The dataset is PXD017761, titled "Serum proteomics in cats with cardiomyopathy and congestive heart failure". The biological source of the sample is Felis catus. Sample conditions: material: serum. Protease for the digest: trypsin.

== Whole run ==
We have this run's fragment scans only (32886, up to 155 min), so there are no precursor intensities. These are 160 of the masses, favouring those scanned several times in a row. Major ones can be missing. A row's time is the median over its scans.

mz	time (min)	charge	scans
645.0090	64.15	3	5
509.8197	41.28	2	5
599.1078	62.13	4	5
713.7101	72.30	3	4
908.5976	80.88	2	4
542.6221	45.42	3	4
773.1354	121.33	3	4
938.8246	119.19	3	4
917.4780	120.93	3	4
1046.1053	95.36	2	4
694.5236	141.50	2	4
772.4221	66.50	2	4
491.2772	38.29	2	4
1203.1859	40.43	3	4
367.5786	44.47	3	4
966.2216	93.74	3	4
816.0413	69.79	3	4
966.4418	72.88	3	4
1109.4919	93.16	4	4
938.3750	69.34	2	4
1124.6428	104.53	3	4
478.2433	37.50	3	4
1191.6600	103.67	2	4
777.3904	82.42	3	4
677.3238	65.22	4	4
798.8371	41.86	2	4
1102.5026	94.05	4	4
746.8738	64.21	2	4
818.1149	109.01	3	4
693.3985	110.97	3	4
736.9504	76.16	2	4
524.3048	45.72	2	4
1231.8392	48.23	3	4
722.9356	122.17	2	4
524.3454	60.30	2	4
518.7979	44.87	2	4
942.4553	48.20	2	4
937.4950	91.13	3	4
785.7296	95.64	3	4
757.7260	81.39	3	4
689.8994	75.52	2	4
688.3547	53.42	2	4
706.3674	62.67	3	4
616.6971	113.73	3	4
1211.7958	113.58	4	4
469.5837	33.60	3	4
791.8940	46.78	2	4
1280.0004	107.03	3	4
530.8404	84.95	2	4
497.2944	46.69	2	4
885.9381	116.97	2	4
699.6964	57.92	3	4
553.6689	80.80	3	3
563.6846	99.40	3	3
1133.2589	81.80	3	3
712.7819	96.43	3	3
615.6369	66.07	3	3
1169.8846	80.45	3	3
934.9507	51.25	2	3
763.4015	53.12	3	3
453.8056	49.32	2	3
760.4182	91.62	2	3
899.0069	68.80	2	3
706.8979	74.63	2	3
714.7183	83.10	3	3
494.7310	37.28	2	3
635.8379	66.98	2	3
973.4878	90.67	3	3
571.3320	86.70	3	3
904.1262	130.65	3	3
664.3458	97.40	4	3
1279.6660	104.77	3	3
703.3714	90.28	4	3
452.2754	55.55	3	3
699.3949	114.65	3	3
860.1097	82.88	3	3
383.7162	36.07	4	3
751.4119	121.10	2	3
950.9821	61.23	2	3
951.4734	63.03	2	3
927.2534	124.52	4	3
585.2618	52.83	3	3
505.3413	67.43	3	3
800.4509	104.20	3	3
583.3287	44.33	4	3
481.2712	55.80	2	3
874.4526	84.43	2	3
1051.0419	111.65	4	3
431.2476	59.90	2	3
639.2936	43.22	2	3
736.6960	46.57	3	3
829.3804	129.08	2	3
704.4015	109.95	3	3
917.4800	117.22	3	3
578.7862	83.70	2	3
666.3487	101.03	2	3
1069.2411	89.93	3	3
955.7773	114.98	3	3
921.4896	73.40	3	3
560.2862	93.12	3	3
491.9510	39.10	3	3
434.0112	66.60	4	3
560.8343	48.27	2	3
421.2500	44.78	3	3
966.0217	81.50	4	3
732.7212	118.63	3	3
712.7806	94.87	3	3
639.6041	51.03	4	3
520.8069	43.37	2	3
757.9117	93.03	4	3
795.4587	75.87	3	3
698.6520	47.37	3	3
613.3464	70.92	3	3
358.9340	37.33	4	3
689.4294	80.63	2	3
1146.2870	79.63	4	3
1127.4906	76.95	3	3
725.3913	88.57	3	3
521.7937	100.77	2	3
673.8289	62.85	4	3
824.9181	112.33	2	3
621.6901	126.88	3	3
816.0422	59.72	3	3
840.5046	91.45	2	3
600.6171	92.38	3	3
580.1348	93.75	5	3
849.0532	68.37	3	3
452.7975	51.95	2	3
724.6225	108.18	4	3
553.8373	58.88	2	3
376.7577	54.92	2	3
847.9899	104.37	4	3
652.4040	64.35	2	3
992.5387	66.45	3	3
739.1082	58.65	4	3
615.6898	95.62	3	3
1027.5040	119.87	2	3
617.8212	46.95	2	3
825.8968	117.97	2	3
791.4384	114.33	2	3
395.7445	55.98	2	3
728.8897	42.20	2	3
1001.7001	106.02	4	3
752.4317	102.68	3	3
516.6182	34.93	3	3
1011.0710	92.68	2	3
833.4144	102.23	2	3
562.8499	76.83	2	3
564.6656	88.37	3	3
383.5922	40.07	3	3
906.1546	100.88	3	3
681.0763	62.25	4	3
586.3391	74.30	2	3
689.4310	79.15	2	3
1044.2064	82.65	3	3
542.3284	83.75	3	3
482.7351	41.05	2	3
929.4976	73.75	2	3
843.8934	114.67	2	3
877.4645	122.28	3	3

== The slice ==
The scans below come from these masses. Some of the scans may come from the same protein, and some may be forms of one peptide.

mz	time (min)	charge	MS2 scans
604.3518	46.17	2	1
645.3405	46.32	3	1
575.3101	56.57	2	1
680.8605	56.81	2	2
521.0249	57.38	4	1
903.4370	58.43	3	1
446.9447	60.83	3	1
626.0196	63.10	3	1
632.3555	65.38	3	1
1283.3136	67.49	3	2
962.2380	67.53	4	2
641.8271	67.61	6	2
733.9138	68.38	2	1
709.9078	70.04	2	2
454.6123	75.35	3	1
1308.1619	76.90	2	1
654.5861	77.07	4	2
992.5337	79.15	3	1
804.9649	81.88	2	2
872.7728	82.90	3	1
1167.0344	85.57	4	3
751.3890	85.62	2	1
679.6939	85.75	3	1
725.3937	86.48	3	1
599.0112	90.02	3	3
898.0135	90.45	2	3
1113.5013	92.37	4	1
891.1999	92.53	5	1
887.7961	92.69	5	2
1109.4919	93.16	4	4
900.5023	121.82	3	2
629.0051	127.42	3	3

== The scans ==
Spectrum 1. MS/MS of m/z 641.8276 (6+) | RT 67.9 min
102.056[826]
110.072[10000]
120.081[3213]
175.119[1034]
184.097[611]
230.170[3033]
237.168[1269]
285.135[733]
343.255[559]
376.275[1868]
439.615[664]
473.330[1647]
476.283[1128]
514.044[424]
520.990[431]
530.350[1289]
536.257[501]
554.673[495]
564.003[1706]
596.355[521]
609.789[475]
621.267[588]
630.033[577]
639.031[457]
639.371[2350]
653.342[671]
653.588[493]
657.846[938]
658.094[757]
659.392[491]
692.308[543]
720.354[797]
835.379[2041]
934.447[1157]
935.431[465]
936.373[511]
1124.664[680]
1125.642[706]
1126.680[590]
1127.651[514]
Rank 1: (tmt)-GK(tmt)WEK(tmt)PFEPEHTTEEDFHVDEDTTVR
Estimated probability: 90%
Protein: Serpin domain-containing protein (SERPINA4, A0ABI7Y024)
Annotated peaks: [(102.056, "Imm-E"), (110.072, "Imm-H"), (120.081, "Imm-F"), (175.119, "y1+"), (230.170, "tag ion"), (285.135, "int. FH"), (439.615, "b5+++"), (476.283, "y4+"), (520.990, "b7+++"), (536.257, "y9++"), (564.003, "b8+++"), (596.355, "b9+++"), (609.789, "y10++"), (639.371, "b10+++"), (720.354, "y6+"), (835.379, "y7+"), (934.447, "y8+")]

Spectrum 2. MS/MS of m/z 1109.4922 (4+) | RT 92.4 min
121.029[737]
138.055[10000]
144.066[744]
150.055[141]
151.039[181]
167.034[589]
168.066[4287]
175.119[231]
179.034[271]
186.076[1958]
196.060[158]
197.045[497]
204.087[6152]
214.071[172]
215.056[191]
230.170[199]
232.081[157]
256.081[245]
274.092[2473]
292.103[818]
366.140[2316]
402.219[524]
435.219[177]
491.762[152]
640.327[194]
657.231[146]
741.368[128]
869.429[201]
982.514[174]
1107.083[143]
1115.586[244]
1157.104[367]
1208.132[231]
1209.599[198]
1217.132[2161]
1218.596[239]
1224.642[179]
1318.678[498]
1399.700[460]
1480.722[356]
Rank 1: (tmt)-GDTHTQILEGLGFN(HexNAc4Hex5NeuAc2)LTER
Estimated probability: 90%
Protein: Serpin domain-containing protein (SERPINA4, A0ABI7Y024)
Annotated peaks: [(138.055, "HexNAc fragment"), (144.066, "HexNAc fragment"), (168.066, "HexNAc-2H2O"), (175.119, "y1+"), (186.076, "HexNAc-H2O"), (204.087, "HexNAc"), (230.170, "tag ion"), (274.092, "NeuAc-H2O"), (292.103, "NeuAc"), (366.140, "HexHexNAc"), (402.219, "b2+"), (435.219, "b6++"), (491.762, "b7++"), (640.327, "b4+"), (657.231, "HexHexNAcNeuAc"), (741.368, "b5+"), (869.429, "b6+"), (982.514, "b7+"), (1115.586, "Y0++"), (1217.132, "Y1++"), (1224.642, "b9+"), (1318.678, "Y2++"), (1399.700, "Y3++"), (1480.722, "Y4++")]

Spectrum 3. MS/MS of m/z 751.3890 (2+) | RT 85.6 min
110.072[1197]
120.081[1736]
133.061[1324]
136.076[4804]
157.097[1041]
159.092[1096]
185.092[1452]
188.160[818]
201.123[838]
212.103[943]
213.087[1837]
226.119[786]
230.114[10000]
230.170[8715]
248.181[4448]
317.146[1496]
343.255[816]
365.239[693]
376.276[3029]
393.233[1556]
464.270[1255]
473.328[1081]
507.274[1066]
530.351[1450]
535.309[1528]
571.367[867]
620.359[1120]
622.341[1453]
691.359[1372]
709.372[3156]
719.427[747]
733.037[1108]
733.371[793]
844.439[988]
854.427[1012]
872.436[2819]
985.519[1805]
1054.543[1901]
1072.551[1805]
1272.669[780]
Rank 1: (tmt)-YAASSYLSLSPN
Estimated probability: 99%
Protein: Ig-like domain-containing protein (A0ABI7XRN6)
Annotated peaks: [(133.061, "y1+"), (136.076, "Imm-Y"), (157.097, "int. SP-CO"), (185.092, "int. SP"), (201.123, "int. LS"), (212.103, "y2-H2O+"), (213.087, "y2-NH3+"), (230.114, "y2+"), (230.170, "tag ion"), (317.146, "y3+"), (365.239, "a1+"), (393.233, "b1+"), (464.270, "b2+"), (535.309, "b3+"), (622.341, "b4+"), (691.359, "b5-H2O+"), (709.372, "b5+"), (844.439, "a6+"), (854.427, "b6-H2O+"), (872.436, "b6+"), (985.519, "b7+"), (1054.543, "b8-H2O+"), (1072.551, "b8+"), (1272.669, "b10+")]

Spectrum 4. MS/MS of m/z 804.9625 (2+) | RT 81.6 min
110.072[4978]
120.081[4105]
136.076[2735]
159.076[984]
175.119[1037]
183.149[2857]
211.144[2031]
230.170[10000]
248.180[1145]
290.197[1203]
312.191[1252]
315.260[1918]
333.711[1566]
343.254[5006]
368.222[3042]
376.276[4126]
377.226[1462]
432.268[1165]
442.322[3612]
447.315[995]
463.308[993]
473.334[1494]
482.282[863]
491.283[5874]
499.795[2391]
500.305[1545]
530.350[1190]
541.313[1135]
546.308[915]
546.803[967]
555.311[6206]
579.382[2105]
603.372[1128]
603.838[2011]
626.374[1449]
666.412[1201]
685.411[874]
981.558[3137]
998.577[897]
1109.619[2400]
Rank 1: (tmt)-IVHSSLDQPLTGL
Estimated probability: 99%
Protein: Ig-like domain-containing protein (AZGP1, A0ABI7WDX1)
Annotated peaks: [(110.072, "Imm-H"), (159.076, "int. TG"), (183.149, "int. PL-CO"), (211.144, "int. PL"), (230.170, "tag ion"), (312.191, "int. PLT"), (315.260, "a1+"), (343.254, "b1+"), (442.322, "b2+"), (491.283, "b7++"), (500.305, "y5+"), (546.308, "b8-H2O++"), (546.803, "b8-NH3++"), (555.311, "b8++"), (579.382, "b3+"), (603.838, "b9++"), (666.412, "b4+"), (981.558, "b7+"), (1109.619, "b8+")]

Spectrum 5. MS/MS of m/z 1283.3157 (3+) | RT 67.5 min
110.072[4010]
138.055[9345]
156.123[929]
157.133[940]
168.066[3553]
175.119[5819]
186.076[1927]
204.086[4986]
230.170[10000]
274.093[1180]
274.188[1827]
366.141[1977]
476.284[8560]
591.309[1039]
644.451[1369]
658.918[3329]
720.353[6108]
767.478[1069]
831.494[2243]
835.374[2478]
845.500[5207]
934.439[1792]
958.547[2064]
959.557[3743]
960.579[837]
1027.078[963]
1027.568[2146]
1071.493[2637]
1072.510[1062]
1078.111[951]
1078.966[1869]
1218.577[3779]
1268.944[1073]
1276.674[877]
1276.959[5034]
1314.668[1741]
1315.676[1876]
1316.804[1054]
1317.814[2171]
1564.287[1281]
Rank 1: (tmt)-GK(tmt)WEK(tmt)PFEPEHTTEEDFHVDEDTTVR via the M+2 peak
Estimated probability: 99%
Protein: Serpin domain-containing protein (SERPINA4, A0ABI7Y024)
Annotated peaks: [(110.072, "Imm-H"), (175.119, "y1+"), (230.170, "tag ion"), (274.188, "y2+"), (476.284, "y4+"), (591.309, "y5+"), (644.451, "b2+"), (658.918, "b5++"), (720.353, "y6+"), (835.374, "y7+"), (845.500, "b8++"), (934.439, "y8+"), (958.547, "b10++"), (959.557, "b4+"), (1027.078, "b11++"), (1071.493, "y9+"), (1078.966, "y18++"), (1218.577, "y10+"), (1276.959, "p-NH3+++"), (1314.668, "b16++")]

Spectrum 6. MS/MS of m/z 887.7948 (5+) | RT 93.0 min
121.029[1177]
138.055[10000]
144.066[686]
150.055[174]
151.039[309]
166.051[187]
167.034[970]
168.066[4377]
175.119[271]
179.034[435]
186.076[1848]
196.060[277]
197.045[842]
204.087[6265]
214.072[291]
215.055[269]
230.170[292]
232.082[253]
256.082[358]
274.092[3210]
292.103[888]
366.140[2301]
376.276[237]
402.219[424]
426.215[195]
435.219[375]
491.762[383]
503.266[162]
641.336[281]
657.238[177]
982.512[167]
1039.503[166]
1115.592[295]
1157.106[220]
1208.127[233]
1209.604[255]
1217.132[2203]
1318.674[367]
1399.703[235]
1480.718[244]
Rank 1: (tmt)-GDTHTQILEGLGFN(HexNAc4Hex5NeuAc2)LTER
Estimated probability: 90%
Protein: Serpin domain-containing protein (SERPINA4, A0ABI7Y024)
Annotated peaks: [(138.055, "HexNAc fragment"), (144.066, "HexNAc fragment"), (168.066, "HexNAc-2H2O"), (175.119, "y1+"), (186.076, "HexNAc-H2O"), (204.087, "HexNAc"), (230.170, "tag ion"), (274.092, "NeuAc-H2O"), (292.103, "NeuAc"), (366.140, "HexHexNAc"), (402.219, "b2+"), (426.215, "b6-H2O++"), (435.219, "b6++"), (491.762, "b7++"), (503.266, "b3+"), (641.336, "b10++"), (657.238, "HexHexNAcNeuAc"), (982.512, "b7+"), (1115.592, "Y0++"), (1217.132, "Y1++"), (1318.674, "Y2++"), (1399.703, "Y3++"), (1480.718, "Y4++")]

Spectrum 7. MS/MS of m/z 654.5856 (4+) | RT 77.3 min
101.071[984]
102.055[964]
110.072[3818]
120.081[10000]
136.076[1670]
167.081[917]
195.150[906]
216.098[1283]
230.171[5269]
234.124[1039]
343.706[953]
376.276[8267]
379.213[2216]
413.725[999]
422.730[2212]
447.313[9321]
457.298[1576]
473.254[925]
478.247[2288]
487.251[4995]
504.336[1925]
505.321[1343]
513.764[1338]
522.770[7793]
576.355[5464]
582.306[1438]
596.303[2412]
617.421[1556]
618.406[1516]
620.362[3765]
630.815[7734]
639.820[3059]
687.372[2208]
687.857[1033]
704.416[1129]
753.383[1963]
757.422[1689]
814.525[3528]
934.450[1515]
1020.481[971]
Rank 1: (tmt)-NLYHSEAFSINFGDSQEAK(tmt)
Estimated probability: 99%
Protein: Serpin domain-containing protein (SERPINA4, A0ABI7Y024)
Annotated peaks: [(101.071, "Imm-Q"), (102.055, "Imm-E"), (110.072, "Imm-H"), (120.081, "Imm-F"), (136.076, "Imm-Y"), (216.098, "int. SQ"), (230.171, "tag ion"), (343.706, "y4-H2O++"), (376.276, "y1+"), (379.213, "b4++"), (413.725, "b5-H2O++"), (422.730, "b5++"), (447.313, "y2+"), (457.298, "b2+"), (478.247, "b6-H2O++"), (487.251, "b6++"), (513.764, "b7-H2O++"), (522.770, "b7++"), (576.355, "y3+"), (596.303, "b8++"), (620.362, "b3+"), (630.815, "b9-H2O++"), (639.820, "b9++"), (704.416, "y4+"), (753.383, "b11++"), (757.422, "b4+"), (1020.481, "b16++")]

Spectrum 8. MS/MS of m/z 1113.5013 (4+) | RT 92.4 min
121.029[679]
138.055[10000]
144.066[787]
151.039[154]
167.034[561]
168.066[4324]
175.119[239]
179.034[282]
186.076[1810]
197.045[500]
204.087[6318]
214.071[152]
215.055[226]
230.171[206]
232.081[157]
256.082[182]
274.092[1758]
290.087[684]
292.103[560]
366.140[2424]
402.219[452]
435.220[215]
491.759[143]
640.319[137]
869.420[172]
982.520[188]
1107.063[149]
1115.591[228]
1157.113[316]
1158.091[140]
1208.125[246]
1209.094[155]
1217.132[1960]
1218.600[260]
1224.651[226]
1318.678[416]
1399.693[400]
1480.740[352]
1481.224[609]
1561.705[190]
Rank 1: (tmt)-GDTHTQILEGLGFNLTER plus an N-glycan near 2221 Da; its composition is open
Estimated probability: 90%
Protein: Serpin domain-containing protein (SERPINA4, A0ABI7Y024)
Annotated peaks: [(138.055, "HexNAc fragment"), (144.066, "HexNAc fragment"), (168.066, "HexNAc-2H2O"), (175.119, "y1+"), (186.076, "HexNAc-H2O"), (204.087, "HexNAc"), (230.171, "tag ion"), (290.087, "NeuGc-H2O"), (366.140, "HexHexNAc"), (402.219, "b2+"), (435.220, "b6++"), (491.759, "b7++"), (640.319, "b4+"), (869.420, "b6+"), (982.520, "b7+"), (1115.591, "Y0++"), (1217.132, "Y1++"), (1224.651, "b9+"), (1318.678, "Y2++"), (1399.693, "Y3++"), (1480.740, "Y4++")]

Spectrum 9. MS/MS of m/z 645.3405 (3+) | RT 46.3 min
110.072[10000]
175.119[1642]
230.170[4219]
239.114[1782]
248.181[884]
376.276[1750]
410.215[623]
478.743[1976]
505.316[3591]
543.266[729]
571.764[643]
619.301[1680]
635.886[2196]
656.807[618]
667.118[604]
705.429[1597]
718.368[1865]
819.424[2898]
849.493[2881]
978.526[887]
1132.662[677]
Rank 1: (tmt)-TC(cam)QVTHEGSTVEK(tmt)
Estimated probability: 99%
Protein: Ig-like domain-containing protein (A0ABI7XRN6)
Annotated peaks: [(110.072, "Imm-H"), (230.170, "tag ion"), (239.114, "int. TH"), (376.276, "y1+"), (478.743, "b6++"), (505.316, "y2+"), (543.266, "b7++"), (619.301, "b3+"), (656.807, "b10-H2O++"), (705.429, "y4+"), (718.368, "b4+"), (819.424, "b5+"), (849.493, "y6+"), (978.526, "y7+")]

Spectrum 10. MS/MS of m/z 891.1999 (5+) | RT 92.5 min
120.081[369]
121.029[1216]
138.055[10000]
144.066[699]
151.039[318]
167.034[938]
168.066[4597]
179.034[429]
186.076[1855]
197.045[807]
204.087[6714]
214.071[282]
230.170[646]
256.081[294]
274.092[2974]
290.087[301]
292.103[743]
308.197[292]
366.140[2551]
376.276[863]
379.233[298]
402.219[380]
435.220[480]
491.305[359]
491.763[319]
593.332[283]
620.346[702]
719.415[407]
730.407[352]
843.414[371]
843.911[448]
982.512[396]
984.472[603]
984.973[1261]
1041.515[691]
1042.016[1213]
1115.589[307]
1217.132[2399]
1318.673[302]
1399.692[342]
Rank 1: unassigned

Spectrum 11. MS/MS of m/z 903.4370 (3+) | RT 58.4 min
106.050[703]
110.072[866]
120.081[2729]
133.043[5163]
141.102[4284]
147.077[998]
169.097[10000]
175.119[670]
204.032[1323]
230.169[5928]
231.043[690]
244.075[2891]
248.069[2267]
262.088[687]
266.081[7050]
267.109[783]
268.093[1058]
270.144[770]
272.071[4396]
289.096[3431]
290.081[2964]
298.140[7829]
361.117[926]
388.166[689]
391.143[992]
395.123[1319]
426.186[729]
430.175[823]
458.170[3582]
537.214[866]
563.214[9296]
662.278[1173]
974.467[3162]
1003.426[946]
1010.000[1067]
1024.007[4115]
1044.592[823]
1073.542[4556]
Rank 1: FTC(cam)QVTHEGSTVEK(tmt)NVVPAEC(cam)S
Estimated probability: 90%
Protein: Ig-like domain-containing protein (A0ABI7XRN6)
Annotated peaks: [(106.050, "y1+"), (110.072, "Imm-H"), (120.081, "Imm-F"), (133.043, "Imm-C(cam)"), (230.169, "tag ion"), (248.069, "y2-H2O+"), (266.081, "y2+"), (298.140, "int. PAE"), (361.117, "int. AEC(cam)"), (388.166, "int. C(cam)QV"), (391.143, "b3-H2O+"), (395.123, "y3+"), (458.170, "int. PAEC(cam)"), (537.214, "b4+"), (563.214, "y5+"), (662.278, "y6+"), (974.467, "b15++"), (1003.426, "b8+"), (1024.007, "b16++"), (1073.542, "b17++")]

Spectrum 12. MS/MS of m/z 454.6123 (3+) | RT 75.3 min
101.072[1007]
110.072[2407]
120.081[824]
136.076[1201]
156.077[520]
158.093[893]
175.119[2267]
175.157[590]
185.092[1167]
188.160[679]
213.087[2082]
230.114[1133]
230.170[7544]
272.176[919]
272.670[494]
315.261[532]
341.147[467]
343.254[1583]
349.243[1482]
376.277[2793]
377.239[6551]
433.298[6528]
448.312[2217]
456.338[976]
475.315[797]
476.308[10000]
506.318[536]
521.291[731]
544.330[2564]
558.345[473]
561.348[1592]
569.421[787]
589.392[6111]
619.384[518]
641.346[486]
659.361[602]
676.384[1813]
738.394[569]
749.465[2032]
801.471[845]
Rank 1: (tmt)-FVLPDQGK(tmt)
Estimated probability: 99%
Protein: Serpin domain-containing protein (SERPINA4, A0ABI7Y024)
Annotated peaks: [(101.072, "Imm-Q"), (120.081, "Imm-F"), (185.092, "int. PD-CO"), (213.087, "int. PD"), (230.170, "tag ion"), (272.670, "y3-NH3++"), (341.147, "int. PDQ"), (349.243, "a1+"), (376.277, "y1+"), (377.239, "b1+"), (433.298, "y2+"), (448.312, "a2+"), (476.308, "b2+"), (544.330, "y3-NH3+"), (589.392, "b3+"), (659.361, "y4-NH3+"), (676.384, "y4+"), (801.471, "b5+")]

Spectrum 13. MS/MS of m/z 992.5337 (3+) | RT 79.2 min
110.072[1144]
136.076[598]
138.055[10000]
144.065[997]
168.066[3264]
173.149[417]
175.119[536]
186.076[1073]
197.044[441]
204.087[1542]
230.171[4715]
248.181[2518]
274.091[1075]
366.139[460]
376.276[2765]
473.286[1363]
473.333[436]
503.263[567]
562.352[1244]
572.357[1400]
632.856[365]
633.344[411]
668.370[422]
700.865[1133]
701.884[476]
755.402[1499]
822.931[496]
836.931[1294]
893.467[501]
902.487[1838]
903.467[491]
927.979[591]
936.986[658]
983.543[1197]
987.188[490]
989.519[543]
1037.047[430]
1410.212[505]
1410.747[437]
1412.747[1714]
Rank 1: (tmt)-QSNNK(tmt)YAASSYLSLSPNEWK(tmt) via the M+1 peak
Estimated probability: 99%
Protein: Ig-like domain-containing protein (A0ABI7XRN6)
Annotated peaks: [(136.076, "Imm-Y"), (230.171, "tag ion"), (376.276, "y1+"), (562.352, "y2+"), (632.856, "b7++"), (668.370, "b8++"), (755.402, "b10++"), (836.931, "b11++"), (893.467, "b12++"), (902.487, "y5+"), (927.979, "b13-H2O++"), (936.986, "b13++"), (989.519, "y6+"), (1037.047, "b15++")]

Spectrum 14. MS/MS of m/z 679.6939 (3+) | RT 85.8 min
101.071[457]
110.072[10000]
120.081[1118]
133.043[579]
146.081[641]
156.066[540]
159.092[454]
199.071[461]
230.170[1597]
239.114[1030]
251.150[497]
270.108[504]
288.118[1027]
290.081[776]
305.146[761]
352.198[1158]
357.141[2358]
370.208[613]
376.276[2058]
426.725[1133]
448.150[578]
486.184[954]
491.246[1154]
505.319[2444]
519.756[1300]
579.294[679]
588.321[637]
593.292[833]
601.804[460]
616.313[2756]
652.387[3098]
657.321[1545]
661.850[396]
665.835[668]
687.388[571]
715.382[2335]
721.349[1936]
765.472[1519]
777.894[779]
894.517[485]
Rank 1: (tmt)-AEGEVHEGFQQLLHTL
Estimated probability: 99%
Protein: Serpin domain-containing protein (SERPINA4, A0ABI7Y024)
Annotated peaks: [(101.071, "Imm-Q"), (110.072, "Imm-H"), (120.081, "Imm-F"), (230.170, "tag ion"), (239.114, "int. HT"), (251.150, "int. LH"), (352.198, "y3-H2O+"), (370.208, "y3+"), (426.725, "b6++"), (491.246, "b7++"), (519.756, "b8++"), (588.321, "a4+"), (593.292, "b9++"), (616.313, "b4+"), (657.321, "b10++"), (661.850, "y11++"), (687.388, "a5+"), (715.382, "b5+"), (721.349, "b11++"), (777.894, "b12++")]

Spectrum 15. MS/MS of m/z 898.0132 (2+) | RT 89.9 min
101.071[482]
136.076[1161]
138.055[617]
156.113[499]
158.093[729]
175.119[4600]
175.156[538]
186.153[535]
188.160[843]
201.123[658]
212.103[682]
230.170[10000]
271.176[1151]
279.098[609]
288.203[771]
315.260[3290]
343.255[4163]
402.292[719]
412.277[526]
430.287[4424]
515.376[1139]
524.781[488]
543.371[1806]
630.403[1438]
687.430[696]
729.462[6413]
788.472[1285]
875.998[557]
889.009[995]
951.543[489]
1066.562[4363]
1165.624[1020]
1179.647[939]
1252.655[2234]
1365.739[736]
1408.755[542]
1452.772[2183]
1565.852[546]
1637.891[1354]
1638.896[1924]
Rank 1: (tmt)-LSISGTYDLQTVLR
Estimated probability: 99%
Protein: Serpin domain-containing protein (SERPINA4, A0ABI7Y024)
Annotated peaks: [(101.071, "Imm-Q"), (136.076, "Imm-Y"), (158.093, "y1-NH3+"), (175.119, "y1+"), (201.123, "int. SI"), (230.170, "tag ion"), (271.176, "y2-NH3+"), (279.098, "int. YD"), (288.203, "y2+"), (315.260, "a1+"), (343.255, "b1+"), (402.292, "a2+"), (412.277, "b2-H2O+"), (430.287, "b2+"), (515.376, "a3+"), (543.371, "b3+"), (630.403, "b4+"), (687.430, "b5+"), (729.462, "y6+"), (788.472, "b6+"), (889.009, "p-H2O++"), (951.543, "b7+"), (1066.562, "b8+"), (1165.624, "y10+"), (1179.647, "b9+"), (1252.655, "y11+"), (1365.739, "y12+"), (1408.755, "b11+"), (1452.772, "y13+")]

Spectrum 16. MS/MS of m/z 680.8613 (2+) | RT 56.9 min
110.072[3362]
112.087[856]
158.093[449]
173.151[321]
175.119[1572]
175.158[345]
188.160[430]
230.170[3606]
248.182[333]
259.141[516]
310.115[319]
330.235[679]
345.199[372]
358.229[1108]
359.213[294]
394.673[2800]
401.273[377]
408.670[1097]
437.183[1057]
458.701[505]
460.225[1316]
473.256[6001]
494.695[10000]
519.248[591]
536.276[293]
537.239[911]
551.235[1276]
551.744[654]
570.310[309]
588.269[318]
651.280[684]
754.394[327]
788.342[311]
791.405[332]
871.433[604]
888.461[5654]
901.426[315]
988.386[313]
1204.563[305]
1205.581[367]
Rank 1: (tmt)-QDPPSMSITR
Estimated probability: 99%
Protein: Ig-like domain-containing protein (AZGP1, A0ABI7WDX1)
Annotated peaks: [(112.087, "Imm-R-NH3"), (158.093, "y1-NH3+"), (175.119, "y1+"), (230.170, "tag ion"), (259.141, "y2-NH3+"), (330.235, "a1+"), (358.229, "b1+"), (473.256, "b2+"), (570.310, "b3+"), (754.394, "b5+"), (791.405, "y7+"), (871.433, "y8-NH3+"), (888.461, "y8+")]

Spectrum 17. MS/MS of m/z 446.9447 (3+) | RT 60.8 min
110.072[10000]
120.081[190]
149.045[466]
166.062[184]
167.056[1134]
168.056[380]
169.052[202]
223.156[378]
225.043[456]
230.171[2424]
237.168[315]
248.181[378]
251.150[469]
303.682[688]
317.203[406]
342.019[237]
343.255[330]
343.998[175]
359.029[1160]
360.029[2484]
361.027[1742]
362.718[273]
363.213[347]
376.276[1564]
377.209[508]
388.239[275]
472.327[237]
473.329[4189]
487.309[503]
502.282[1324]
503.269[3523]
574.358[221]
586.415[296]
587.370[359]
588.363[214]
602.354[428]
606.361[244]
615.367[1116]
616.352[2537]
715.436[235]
Rank 1: (tmt)-SAN(deam)LHLPK(tmt)
Estimated probability: 98%
Protein: Serpin domain-containing protein (SERPINA4, A0ABI7Y024)
Annotated peaks: [(110.072, "Imm-H"), (223.156, "int. LH-CO"), (230.171, "tag ion"), (237.168, "y2++"), (251.150, "int. LH"), (317.203, "b1+"), (376.276, "y1+"), (377.209, "b5++"), (388.239, "b2+"), (473.329, "y2+"), (503.269, "b3+"), (586.415, "y3+"), (616.352, "b4+")]

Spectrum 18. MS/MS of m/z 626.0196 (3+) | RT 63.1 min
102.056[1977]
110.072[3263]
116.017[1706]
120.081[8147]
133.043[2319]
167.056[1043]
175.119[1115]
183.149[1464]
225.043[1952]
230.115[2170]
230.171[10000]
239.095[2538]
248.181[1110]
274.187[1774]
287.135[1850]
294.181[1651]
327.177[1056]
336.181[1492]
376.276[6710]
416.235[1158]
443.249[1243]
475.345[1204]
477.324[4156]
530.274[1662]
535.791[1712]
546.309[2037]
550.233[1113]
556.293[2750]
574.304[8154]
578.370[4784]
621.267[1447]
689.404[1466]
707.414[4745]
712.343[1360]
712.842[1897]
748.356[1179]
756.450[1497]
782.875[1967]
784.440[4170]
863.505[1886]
Rank 1: (tmt)-ADGTPITQGVETTK(tmt)
Estimated probability: 99%
Protein: Ig-like domain-containing protein (A0ABI7XRN6)
Annotated peaks: [(102.056, "Imm-E"), (230.171, "tag ion"), (287.135, "int. TQG"), (376.276, "y1+"), (416.235, "b2+"), (477.324, "y2+"), (546.309, "a4+"), (556.293, "b4-H2O+"), (574.304, "b4+"), (578.370, "y3+"), (689.404, "y4-H2O+"), (707.414, "y4+"), (756.450, "a6+"), (784.440, "b6+"), (863.505, "y6+")]

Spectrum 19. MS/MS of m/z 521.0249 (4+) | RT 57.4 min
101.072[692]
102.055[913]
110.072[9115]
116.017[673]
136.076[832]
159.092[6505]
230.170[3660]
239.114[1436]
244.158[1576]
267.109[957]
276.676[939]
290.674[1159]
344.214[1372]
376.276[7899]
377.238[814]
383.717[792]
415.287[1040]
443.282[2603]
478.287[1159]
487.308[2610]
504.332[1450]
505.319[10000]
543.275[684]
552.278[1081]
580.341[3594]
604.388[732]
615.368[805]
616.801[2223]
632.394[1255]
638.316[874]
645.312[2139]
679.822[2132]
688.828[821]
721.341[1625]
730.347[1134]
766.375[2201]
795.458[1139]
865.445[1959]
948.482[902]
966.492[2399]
Relative to scan 9, this peptide measures about 147.07 Da heavier. The peaks in common include scan 9's y1+ and y2+. Shifted by that mass, divided by the ion's charge: scan 9's b3+ to 766.375 (b4+ here), b4+ to 865.445 (b5+ here), b5+ to 966.492 (b6+ here), b6++ to 552.278 (b7++ here), b7++ to 616.801 (b8++ here).
Rank 1: (tmt)-FTC(cam)QVTHEGSTVEK(tmt)
Estimated probability: 99%
Protein: Ig-like domain-containing protein (A0ABI7XRN6)
Annotated peaks: [(101.072, "Imm-Q"), (102.055, "Imm-E"), (110.072, "Imm-H"), (230.170, "tag ion"), (239.114, "int. TH"), (244.158, "y2-H2O++"), (267.109, "int. HE"), (344.214, "y4-H2O++"), (376.276, "y1+"), (377.238, "b1+"), (478.287, "b2+"), (487.308, "y2-H2O+"), (505.319, "y2+"), (543.275, "b7-H2O++"), (552.278, "b7++"), (604.388, "y3+"), (616.801, "b8++"), (638.316, "b3+"), (645.312, "b9++"), (679.822, "b10-H2O++"), (688.828, "b10++"), (730.347, "b11-H2O++"), (766.375, "b4+"), (865.445, "b5+"), (948.482, "b6-H2O+"), (966.492, "b6+")]

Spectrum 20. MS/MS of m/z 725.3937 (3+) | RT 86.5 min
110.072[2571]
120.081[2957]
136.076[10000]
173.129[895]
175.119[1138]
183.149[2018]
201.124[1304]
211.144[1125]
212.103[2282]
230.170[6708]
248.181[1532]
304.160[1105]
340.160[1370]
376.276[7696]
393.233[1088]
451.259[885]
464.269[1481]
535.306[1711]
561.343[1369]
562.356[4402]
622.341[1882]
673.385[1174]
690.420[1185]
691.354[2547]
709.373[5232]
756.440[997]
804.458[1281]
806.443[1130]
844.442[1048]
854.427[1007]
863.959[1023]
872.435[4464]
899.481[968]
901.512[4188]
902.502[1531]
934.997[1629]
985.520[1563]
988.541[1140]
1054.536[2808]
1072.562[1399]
Rank 1: (tmt)-YAASSYLSLSPNQWK(tmt) via the M+1 peak
Estimated probability: 90%
Protein: a variant or close relative of Ig-like domain-containing protein (A0ABI7XRN6)
Annotated peaks: [(136.076, "Imm-Y"), (173.129, "int. LS-CO"), (201.124, "int. LS"), (212.103, "int. PN"), (230.170, "tag ion"), (340.160, "int. PNQ"), (376.276, "y1+"), (393.233, "b1+"), (451.259, "y5++"), (464.269, "b2+"), (535.306, "b3+"), (562.356, "y2+"), (622.341, "b4+"), (673.385, "y3-NH3+"), (690.420, "y3+"), (709.373, "b5+"), (804.458, "y4+"), (844.442, "a6+"), (854.427, "b6-H2O+"), (872.435, "b6+"), (901.512, "y5+"), (985.520, "b7+"), (988.541, "y6+"), (1054.536, "b8-H2O+"), (1072.562, "b8+")]

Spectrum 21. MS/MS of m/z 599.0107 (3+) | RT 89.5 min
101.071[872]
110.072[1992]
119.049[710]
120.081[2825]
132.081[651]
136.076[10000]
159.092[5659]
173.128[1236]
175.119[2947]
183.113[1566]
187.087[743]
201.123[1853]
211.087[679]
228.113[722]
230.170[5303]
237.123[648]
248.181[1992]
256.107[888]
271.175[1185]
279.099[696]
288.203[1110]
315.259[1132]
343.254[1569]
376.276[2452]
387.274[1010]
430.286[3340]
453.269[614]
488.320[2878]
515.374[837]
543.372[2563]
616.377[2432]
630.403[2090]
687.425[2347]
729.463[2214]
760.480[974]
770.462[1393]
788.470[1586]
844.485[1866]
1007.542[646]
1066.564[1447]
The same neutral mass as scan 15, in a different charge state and at about the same time. Recurring here: that scan's b3+, b4+, b5+, b6+, b8+, y1+, y2+ and y6+.
Rank 1: (tmt)-LSISGTYDLQTVLR
Estimated probability: 99%
Protein: Serpin domain-containing protein (SERPINA4, A0ABI7Y024)
Annotated peaks: [(101.071, "Imm-Q"), (136.076, "Imm-Y"), (173.128, "int. SI-CO"), (175.119, "y1+"), (183.113, "int. SI-H2O"), (201.123, "int. SI"), (230.170, "tag ion"), (271.175, "y2-NH3+"), (279.099, "int. YD"), (288.203, "y2+"), (315.259, "a1+"), (343.254, "b1+"), (387.274, "y3+"), (430.286, "b2+"), (488.320, "y4+"), (515.374, "a3+"), (543.372, "b3+"), (616.377, "y5+"), (630.403, "b4+"), (687.425, "b5+"), (729.463, "y6+"), (760.480, "a6+"), (770.462, "b6-H2O+"), (788.470, "b6+"), (844.485, "y7+"), (1066.564, "b8+")]

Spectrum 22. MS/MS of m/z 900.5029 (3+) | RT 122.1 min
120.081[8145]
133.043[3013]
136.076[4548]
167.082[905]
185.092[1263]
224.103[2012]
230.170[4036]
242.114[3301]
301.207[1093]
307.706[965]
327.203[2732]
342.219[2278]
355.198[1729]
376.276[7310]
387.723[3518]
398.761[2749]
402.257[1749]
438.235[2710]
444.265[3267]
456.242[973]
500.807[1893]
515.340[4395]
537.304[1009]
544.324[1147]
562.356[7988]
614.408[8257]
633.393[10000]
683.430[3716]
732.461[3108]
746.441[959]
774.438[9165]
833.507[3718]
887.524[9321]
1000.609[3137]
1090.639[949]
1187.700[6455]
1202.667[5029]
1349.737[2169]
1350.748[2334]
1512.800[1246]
Rank 1: (tmt)-ATLVC(cam)LISDFYPSGLTVAWK(tmt)
Estimated probability: 99%
Protein: Ig-like domain-containing protein (A0ABI7XRN6)
Annotated peaks: [(120.081, "Imm-F"), (133.043, "Imm-C(cam)"), (136.076, "Imm-Y"), (167.082, "int. PS-H2O"), (185.092, "int. PS"), (224.103, "int. PSG-H2O"), (230.170, "tag ion"), (242.114, "int. PSG"), (301.207, "b1+"), (355.198, "int. PSGL"), (376.276, "y1+"), (402.257, "b2+"), (456.242, "int. PSGLT"), (515.340, "b3+"), (562.356, "y2+"), (614.408, "b4+"), (633.393, "y3+"), (732.461, "y4+"), (746.441, "a5+"), (774.438, "b5+"), (833.507, "y5+"), (887.524, "b6+"), (1000.609, "b7+"), (1090.639, "y8+"), (1187.700, "y9+"), (1202.667, "b9+"), (1349.737, "b10+"), (1350.748, "b10+ isotope"), (1512.800, "b11+")]

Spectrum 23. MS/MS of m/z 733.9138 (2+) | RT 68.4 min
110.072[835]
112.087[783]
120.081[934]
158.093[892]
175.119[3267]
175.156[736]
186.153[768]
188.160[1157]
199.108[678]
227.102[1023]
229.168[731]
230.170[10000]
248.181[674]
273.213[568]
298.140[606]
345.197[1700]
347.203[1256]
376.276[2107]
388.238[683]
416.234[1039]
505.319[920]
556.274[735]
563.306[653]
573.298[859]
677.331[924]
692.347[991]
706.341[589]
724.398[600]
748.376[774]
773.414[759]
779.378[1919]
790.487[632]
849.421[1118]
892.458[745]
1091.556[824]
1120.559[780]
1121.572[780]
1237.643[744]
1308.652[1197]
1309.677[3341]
Rank 1: (tmt)-HLGPDAFGGLPR via the M+1 peak
Estimated probability: 60%
Other possibilities: (tmt)-DALFASQEK(tmt) (prob. 10%); none of these (prob. 30%)
Protein: Carboxypeptidase N subunit 2 (CPN2, A0ABI7ZCT4), if the peptide is right
Annotated peaks, assuming the first: [(110.072, "Imm-H"), (112.087, "Imm-R-NH3"), (120.081, "Imm-F"), (158.093, "y1-NH3+"), (175.119, "y1+"), (230.170, "tag ion"), (724.398, "p-H2O++")]

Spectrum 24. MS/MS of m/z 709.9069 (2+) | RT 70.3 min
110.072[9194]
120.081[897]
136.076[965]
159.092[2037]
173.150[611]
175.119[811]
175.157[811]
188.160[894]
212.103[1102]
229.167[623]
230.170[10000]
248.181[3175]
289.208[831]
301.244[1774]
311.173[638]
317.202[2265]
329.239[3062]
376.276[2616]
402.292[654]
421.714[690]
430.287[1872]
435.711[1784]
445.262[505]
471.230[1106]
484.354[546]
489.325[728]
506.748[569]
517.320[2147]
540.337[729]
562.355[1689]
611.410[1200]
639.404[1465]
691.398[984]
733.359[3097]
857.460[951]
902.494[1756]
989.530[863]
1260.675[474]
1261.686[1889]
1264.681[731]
Rank 1: (tmt)-SLSPNEWK(tmt)
Estimated probability: 99%
Protein: Ig-like domain-containing protein (A0ABI7XRN6)
Annotated peaks: [(159.092, "Imm-W"), (230.170, "tag ion"), (289.208, "a1+"), (317.202, "b1+"), (376.276, "y1+"), (402.292, "a2+"), (430.287, "b2+"), (489.325, "a3+"), (517.320, "b3+"), (562.355, "y2+"), (691.398, "y3+"), (857.460, "b6+"), (902.494, "y5+"), (989.530, "y6+")]

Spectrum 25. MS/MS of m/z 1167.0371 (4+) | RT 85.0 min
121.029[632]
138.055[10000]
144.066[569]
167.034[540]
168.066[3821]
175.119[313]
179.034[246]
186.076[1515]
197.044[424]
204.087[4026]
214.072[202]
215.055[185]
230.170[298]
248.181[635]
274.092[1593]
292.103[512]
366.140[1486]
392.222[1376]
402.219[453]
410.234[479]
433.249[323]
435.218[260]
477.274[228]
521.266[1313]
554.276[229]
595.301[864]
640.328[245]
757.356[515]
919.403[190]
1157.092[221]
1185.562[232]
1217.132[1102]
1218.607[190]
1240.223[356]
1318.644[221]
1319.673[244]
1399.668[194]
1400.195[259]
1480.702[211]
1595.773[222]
Rank 1: (tmt)-GDTHTQILEGLGFNLTER with an N-glycan of about 2434 Da, composition not settled, taking the precursor as the M+1 isotope peak
Estimated probability: 90%
Protein: Serpin domain-containing protein (SERPINA4, A0ABI7Y024)
Annotated peaks: [(138.055, "HexNAc fragment"), (144.066, "HexNAc fragment"), (168.066, "HexNAc-2H2O"), (175.119, "y1+"), (186.076, "HexNAc-H2O"), (204.087, "HexNAc"), (230.170, "tag ion"), (274.092, "NeuAc-H2O"), (292.103, "NeuAc"), (366.140, "HexHexNAc"), (402.219, "b2+"), (435.218, "b6++"), (640.328, "b4+"), (1217.132, "Y1++"), (1318.644, "Y2++"), (1399.668, "Y3++"), (1480.702, "Y4++")]

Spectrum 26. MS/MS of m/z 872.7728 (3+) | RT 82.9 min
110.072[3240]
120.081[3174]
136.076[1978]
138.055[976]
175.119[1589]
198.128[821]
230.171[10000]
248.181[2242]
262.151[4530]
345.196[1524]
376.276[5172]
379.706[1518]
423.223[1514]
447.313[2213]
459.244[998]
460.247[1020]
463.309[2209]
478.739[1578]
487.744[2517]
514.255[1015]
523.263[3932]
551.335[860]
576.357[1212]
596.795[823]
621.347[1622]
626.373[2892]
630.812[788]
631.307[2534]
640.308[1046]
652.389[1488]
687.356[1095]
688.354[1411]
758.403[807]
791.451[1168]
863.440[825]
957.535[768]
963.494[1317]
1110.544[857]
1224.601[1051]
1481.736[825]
Against scan 7, the neutral mass is about 0.98 Da heavier. Shared peaks include scan 7's y1+, y2+ and y3+. Shifted by that mass, divided by the ion's charge: that scan's b3+ to 621.347, b4+ to 758.403, b4++ to 379.706, b5++ to 423.223, b6++ to 487.744.
Rank 1: (tmt)-N(deam)LYHSEAFSINFGDSQEAK(tmt)
Estimated probability: 99%
Protein: Serpin domain-containing protein (SERPINA4, A0ABI7Y024)
Annotated peaks: [(110.072, "Imm-H"), (120.081, "Imm-F"), (136.076, "Imm-Y"), (230.171, "tag ion"), (345.196, "b1+"), (376.276, "y1+"), (379.706, "b4++"), (423.223, "b5++"), (447.313, "y2+"), (478.739, "b6-H2O++"), (487.744, "b6++"), (514.255, "b7-H2O++"), (523.263, "b7++"), (576.357, "y3+"), (596.795, "b8++"), (621.347, "b3+"), (631.307, "b9-H2O++"), (640.308, "b9++"), (758.403, "b4+"), (791.451, "y5+"), (963.494, "y7+"), (1224.601, "y9+")]

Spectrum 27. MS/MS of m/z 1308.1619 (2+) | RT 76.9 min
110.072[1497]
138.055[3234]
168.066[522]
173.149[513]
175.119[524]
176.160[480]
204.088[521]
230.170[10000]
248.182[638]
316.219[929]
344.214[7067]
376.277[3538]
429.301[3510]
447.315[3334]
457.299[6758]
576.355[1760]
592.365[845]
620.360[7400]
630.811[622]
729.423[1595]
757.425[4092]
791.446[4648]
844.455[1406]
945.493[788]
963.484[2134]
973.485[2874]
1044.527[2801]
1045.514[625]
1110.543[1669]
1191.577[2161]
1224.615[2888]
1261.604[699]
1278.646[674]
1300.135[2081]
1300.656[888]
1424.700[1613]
Same neutral mass as scan 7, at another charge and at about the same time. The peaks in common include that scan's b2+, b3+, b4+, y1+, y2+ and y3+.
Rank 1: (tmt)-NLYHSEAFSINFGDSQEAK(tmt)
Estimated probability: 99%
Protein: Serpin domain-containing protein (SERPINA4, A0ABI7Y024)
Annotated peaks: [(110.072, "Imm-H"), (230.170, "tag ion"), (316.219, "a1+"), (344.214, "b1+"), (376.277, "y1+"), (429.301, "a2+"), (447.315, "y2+"), (457.299, "b2+"), (576.355, "y3+"), (592.365, "a3+"), (620.360, "b3+"), (630.811, "b9-H2O++"), (729.423, "a4+"), (757.425, "b4+"), (791.446, "y5+"), (844.455, "b5+"), (945.493, "y7-H2O+"), (963.484, "y7+"), (973.485, "b6+"), (1044.527, "b7+"), (1110.543, "y8+"), (1191.577, "b8+"), (1224.615, "y9+"), (1261.604, "b9-NH3+"), (1278.646, "b9+"), (1424.700, "y11+")]

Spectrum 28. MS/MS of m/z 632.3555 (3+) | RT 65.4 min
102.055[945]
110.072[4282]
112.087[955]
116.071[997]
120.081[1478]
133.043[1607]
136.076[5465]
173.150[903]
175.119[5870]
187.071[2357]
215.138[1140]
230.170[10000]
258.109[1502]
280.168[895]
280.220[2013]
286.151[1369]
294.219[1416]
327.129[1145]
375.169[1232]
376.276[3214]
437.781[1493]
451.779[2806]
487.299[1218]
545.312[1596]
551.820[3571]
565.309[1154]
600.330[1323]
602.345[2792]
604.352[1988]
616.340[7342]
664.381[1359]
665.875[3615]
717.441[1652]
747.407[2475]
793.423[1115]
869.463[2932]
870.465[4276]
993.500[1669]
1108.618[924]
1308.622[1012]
Rank 1: (tmt)-K(tmt)WEAEEVYVQR
Estimated probability: 99%
Protein: Ig-like domain-containing protein (AZGP1, A0ABI7WDX1)
Annotated peaks: [(102.055, "Imm-E"), (112.087, "Imm-R-NH3"), (136.076, "Imm-Y"), (175.119, "y1+"), (230.170, "tag ion"), (286.151, "y2-NH3+"), (294.219, "b1++"), (451.779, "b3++"), (487.299, "b4++"), (551.820, "b5++"), (565.309, "y4+"), (616.340, "b6++"), (664.381, "y5+"), (665.875, "b7++"), (747.407, "b8++"), (793.423, "y6+"), (993.500, "y8+"), (1308.622, "y10+")]

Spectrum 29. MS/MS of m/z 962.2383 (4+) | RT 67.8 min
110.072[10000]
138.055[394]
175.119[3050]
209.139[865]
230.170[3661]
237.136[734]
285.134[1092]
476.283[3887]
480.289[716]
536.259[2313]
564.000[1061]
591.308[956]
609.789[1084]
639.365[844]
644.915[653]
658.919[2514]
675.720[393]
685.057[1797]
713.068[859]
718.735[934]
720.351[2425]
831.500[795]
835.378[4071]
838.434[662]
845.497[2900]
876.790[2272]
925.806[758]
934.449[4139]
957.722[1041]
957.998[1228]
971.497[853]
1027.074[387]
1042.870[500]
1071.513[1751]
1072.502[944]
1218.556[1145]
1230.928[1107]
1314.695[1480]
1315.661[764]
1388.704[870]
The same neutral mass as scan 1, at another charge and at about the same time. The peaks in common include scan 1's b10+++, y1+, y4+, y6+, y7+, y8+, y9++ and y10++.
Rank 1: (tmt)-GK(tmt)WEK(tmt)PFEPEHTTEEDFHVDEDTTVR
Estimated probability: 99%
Protein: Serpin domain-containing protein (SERPINA4, A0ABI7Y024)
Annotated peaks: [(110.072, "Imm-H"), (175.119, "y1+"), (209.139, "int. HV-CO"), (230.170, "tag ion"), (237.136, "int. HV"), (285.134, "int. FH"), (476.283, "y4+"), (480.289, "b4++"), (536.259, "y9++"), (564.000, "b8+++"), (591.308, "y5+"), (609.789, "y10++"), (639.365, "b10+++"), (658.919, "b5++"), (685.057, "b11+++"), (718.735, "b12+++"), (720.351, "y6+"), (835.378, "y7+"), (838.434, "b15+++"), (845.497, "b8++"), (876.790, "b16+++"), (925.806, "b17+++"), (934.449, "y8+"), (957.722, "p-H2O++++"), (971.497, "b18+++"), (1027.074, "b11++"), (1042.870, "b20+++"), (1071.513, "y9+"), (1218.556, "y10+"), (1314.695, "b16++")]

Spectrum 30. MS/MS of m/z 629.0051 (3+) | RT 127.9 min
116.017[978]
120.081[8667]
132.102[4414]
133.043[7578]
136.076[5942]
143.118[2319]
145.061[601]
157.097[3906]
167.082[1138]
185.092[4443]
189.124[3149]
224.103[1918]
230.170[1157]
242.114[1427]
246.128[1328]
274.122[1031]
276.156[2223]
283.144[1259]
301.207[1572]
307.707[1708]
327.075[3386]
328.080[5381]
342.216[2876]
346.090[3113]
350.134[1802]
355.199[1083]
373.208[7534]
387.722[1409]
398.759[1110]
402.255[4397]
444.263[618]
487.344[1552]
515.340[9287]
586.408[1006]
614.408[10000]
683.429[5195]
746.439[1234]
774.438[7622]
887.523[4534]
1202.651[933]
Against scan 22, the neutral mass is about 814.49 Da lighter. Shared peaks include scan 22's b1+, b2+, b3+, b4+, b5+ and b6+. Moved by the same mass: scan 22's y9+ to 373.208 (y4+ here).
Rank 1: (tmt)-ATLVC(cam)LISDFYPSGL
Estimated probability: 99%
Protein: Ig-like domain-containing protein (A0ABI7XRN6)
Annotated peaks: [(120.081, "Imm-F"), (132.102, "y1+"), (133.043, "Imm-C(cam)"), (136.076, "Imm-Y"), (145.061, "int. SG"), (157.097, "int. PS-CO"), (167.082, "int. PS-H2O"), (185.092, "int. PS"), (189.124, "y2+"), (224.103, "int. PSG-H2O"), (230.170, "tag ion"), (242.114, "int. PSG"), (246.128, "int. C(cam)L-CO"), (274.122, "int. C(cam)L"), (276.156, "y3+"), (301.207, "b1+"), (350.134, "int. SDF"), (355.199, "y4-H2O+"), (373.208, "y4+"), (402.255, "b2+"), (487.344, "a3+"), (515.340, "b3+"), (614.408, "b4+"), (746.439, "a5+"), (774.438, "b5+"), (887.523, "b6+")]

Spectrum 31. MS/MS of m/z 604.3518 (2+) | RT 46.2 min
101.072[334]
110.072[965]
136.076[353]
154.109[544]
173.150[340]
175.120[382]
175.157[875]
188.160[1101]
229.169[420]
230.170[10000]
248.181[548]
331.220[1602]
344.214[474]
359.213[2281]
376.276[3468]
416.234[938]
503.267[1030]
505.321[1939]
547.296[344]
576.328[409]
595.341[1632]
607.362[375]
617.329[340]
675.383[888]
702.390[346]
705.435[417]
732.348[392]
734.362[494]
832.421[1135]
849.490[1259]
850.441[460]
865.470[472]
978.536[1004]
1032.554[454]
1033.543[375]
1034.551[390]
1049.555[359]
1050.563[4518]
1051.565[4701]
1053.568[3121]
Relative to scan 9, this peptide measures about 726.31 Da lighter. The peaks in common include scan 9's y1+, y2+, y4+ and y6+.
Rank 1: (tmt)-EGSTVEK(tmt)
Estimated probability: 95%
Protein: Ig-like domain-containing protein (A0ABI7XRN6)
Annotated peaks: [(230.170, "tag ion"), (331.220, "a1+"), (344.214, "y4-H2O++"), (359.213, "b1+"), (376.276, "y1+"), (416.234, "b2+"), (503.267, "b3+"), (505.321, "y2+"), (595.341, "p-H2O++"), (705.435, "y4+"), (832.421, "b6+"), (849.490, "y6+")]

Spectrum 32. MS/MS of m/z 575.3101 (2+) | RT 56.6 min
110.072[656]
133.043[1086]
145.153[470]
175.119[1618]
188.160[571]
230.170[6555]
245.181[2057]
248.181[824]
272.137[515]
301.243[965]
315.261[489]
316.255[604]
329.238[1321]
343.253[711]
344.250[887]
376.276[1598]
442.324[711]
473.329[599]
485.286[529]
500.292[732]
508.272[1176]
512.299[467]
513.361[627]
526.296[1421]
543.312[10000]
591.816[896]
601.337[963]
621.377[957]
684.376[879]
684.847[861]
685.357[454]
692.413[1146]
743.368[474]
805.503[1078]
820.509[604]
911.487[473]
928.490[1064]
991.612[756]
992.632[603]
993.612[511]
Rank 1: (tmt)-LEEM(ox)LNR
Estimated probability: 90%
Protein: Serpin domain-containing protein (SERPINA4, A0ABI7Y024)
Annotated peaks: [(175.119, "y1+"), (230.170, "tag ion"), (272.137, "y2-NH3+"), (315.261, "a1+"), (343.253, "b1+"), (485.286, "y4-CH4SO+"), (543.312, "p-CH4SO++"), (601.337, "b3+"), (684.376, "b4-CH4SO+"), (743.368, "y6-CH4SO+")]

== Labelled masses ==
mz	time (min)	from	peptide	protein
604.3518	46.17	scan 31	(tmt)-EGSTVEK(tmt)	Ig-like domain-containing protein (A0ABI7XRN6)
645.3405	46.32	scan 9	(tmt)-TC(cam)QVTHEGSTVEK(tmt)	Ig-like domain-containing protein (A0ABI7XRN6)
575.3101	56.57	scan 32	(tmt)-LEEM(ox)LNR	SERPINA4
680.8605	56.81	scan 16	(tmt)-QDPPSMSITR	AZGP1
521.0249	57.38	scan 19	(tmt)-FTC(cam)QVTHEGSTVEK(tmt)	Ig-like domain-containing protein (A0ABI7XRN6)
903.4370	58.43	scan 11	FTC(cam)QVTHEGSTVEK(tmt)NVVPAEC(cam)S	Ig-like domain-containing protein (A0ABI7XRN6)
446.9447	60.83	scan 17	(tmt)-SAN(deam)LHLPK(tmt)	SERPINA4
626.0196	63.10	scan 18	(tmt)-ADGTPITQGVETTK(tmt)	Ig-like domain-containing protein (A0ABI7XRN6)
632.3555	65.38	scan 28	(tmt)-K(tmt)WEAEEVYVQR	AZGP1
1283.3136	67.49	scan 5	(tmt)-GK(tmt)WEK(tmt)PFEPEHTTEEDFHVDEDTTVR via the M+2 peak	SERPINA4
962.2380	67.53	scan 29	(tmt)-GK(tmt)WEK(tmt)PFEPEHTTEEDFHVDEDTTVR	SERPINA4
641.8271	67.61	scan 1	(tmt)-GK(tmt)WEK(tmt)PFEPEHTTEEDFHVDEDTTVR	SERPINA4
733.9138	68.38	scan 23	(tmt)-HLGPDAFGGLPR via the M+1 peak (uncertain)	CPN2, if the peptide is right
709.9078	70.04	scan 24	(tmt)-SLSPNEWK(tmt)	Ig-like domain-containing protein (A0ABI7XRN6)
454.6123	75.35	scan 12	(tmt)-FVLPDQGK(tmt)	SERPINA4
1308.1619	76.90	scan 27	(tmt)-NLYHSEAFSINFGDSQEAK(tmt)	SERPINA4
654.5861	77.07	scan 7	(tmt)-NLYHSEAFSINFGDSQEAK(tmt)	SERPINA4
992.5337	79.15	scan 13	(tmt)-QSNNK(tmt)YAASSYLSLSPNEWK(tmt) via the M+1 peak	Ig-like domain-containing protein (A0ABI7XRN6)
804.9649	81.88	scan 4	(tmt)-IVHSSLDQPLTGL	AZGP1
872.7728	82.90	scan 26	(tmt)-N(deam)LYHSEAFSINFGDSQEAK(tmt)	SERPINA4
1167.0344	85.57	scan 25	(tmt)-GDTHTQILEGLGFNLTER carrying about 2434 Da of N-glycan of unsettled composition, taking the precursor as the M+1 isotope peak	SERPINA4
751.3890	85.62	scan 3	(tmt)-YAASSYLSLSPN	Ig-like domain-containing protein (A0ABI7XRN6)
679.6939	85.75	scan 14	(tmt)-AEGEVHEGFQQLLHTL	SERPINA4
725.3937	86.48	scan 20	(tmt)-YAASSYLSLSPNQWK(tmt) via the M+1 peak	a variant or close relative of Ig-like domain-containing protein (A0ABI7XRN6)
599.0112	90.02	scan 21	(tmt)-LSISGTYDLQTVLR	SERPINA4
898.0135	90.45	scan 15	(tmt)-LSISGTYDLQTVLR	SERPINA4
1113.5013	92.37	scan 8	(tmt)-GDTHTQILEGLGFNLTER, glycosylated (about 2221 Da of glycan, composition uncertain)	SERPINA4
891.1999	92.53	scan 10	unknown	-
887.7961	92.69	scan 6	(tmt)-GDTHTQILEGLGFN(HexNAc4Hex5NeuAc2)LTER	SERPINA4
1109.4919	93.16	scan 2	(tmt)-GDTHTQILEGLGFN(HexNAc4Hex5NeuAc2)LTER	SERPINA4
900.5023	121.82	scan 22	(tmt)-ATLVC(cam)LISDFYPSGLTVAWK(tmt)	Ig-like domain-containing protein (A0ABI7XRN6)
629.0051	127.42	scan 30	(tmt)-ATLVC(cam)LISDFYPSGL	Ig-like domain-containing protein (A0ABI7XRN6)

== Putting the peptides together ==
- Scans 1, 2, 5, 6, 7, 8, 12, 14, 15, 17, 21, 25, 26, 27, 29 and 32: 8 peptides of Serpin domain-containing protein (SERPINA4, A0ABI7Y024). These scans cover residues 161-194, 227-245, 283-308, 343-350, 354-360 and 374-395 of its 500 residues.
- Scans 3, 9, 11, 13, 18, 19, 20, 22, 24, 30 and 31: 11 peptides of Ig-like domain-containing protein (A0ABI7XRN6) or of its close relatives.
- Scans 4, 16 and 28: 3 peptides of Ig-like domain-containing protein (AZGP1, A0ABI7WDX1). These scans cover residues 167-177, 204-213 and 280-292 of its 296 residues.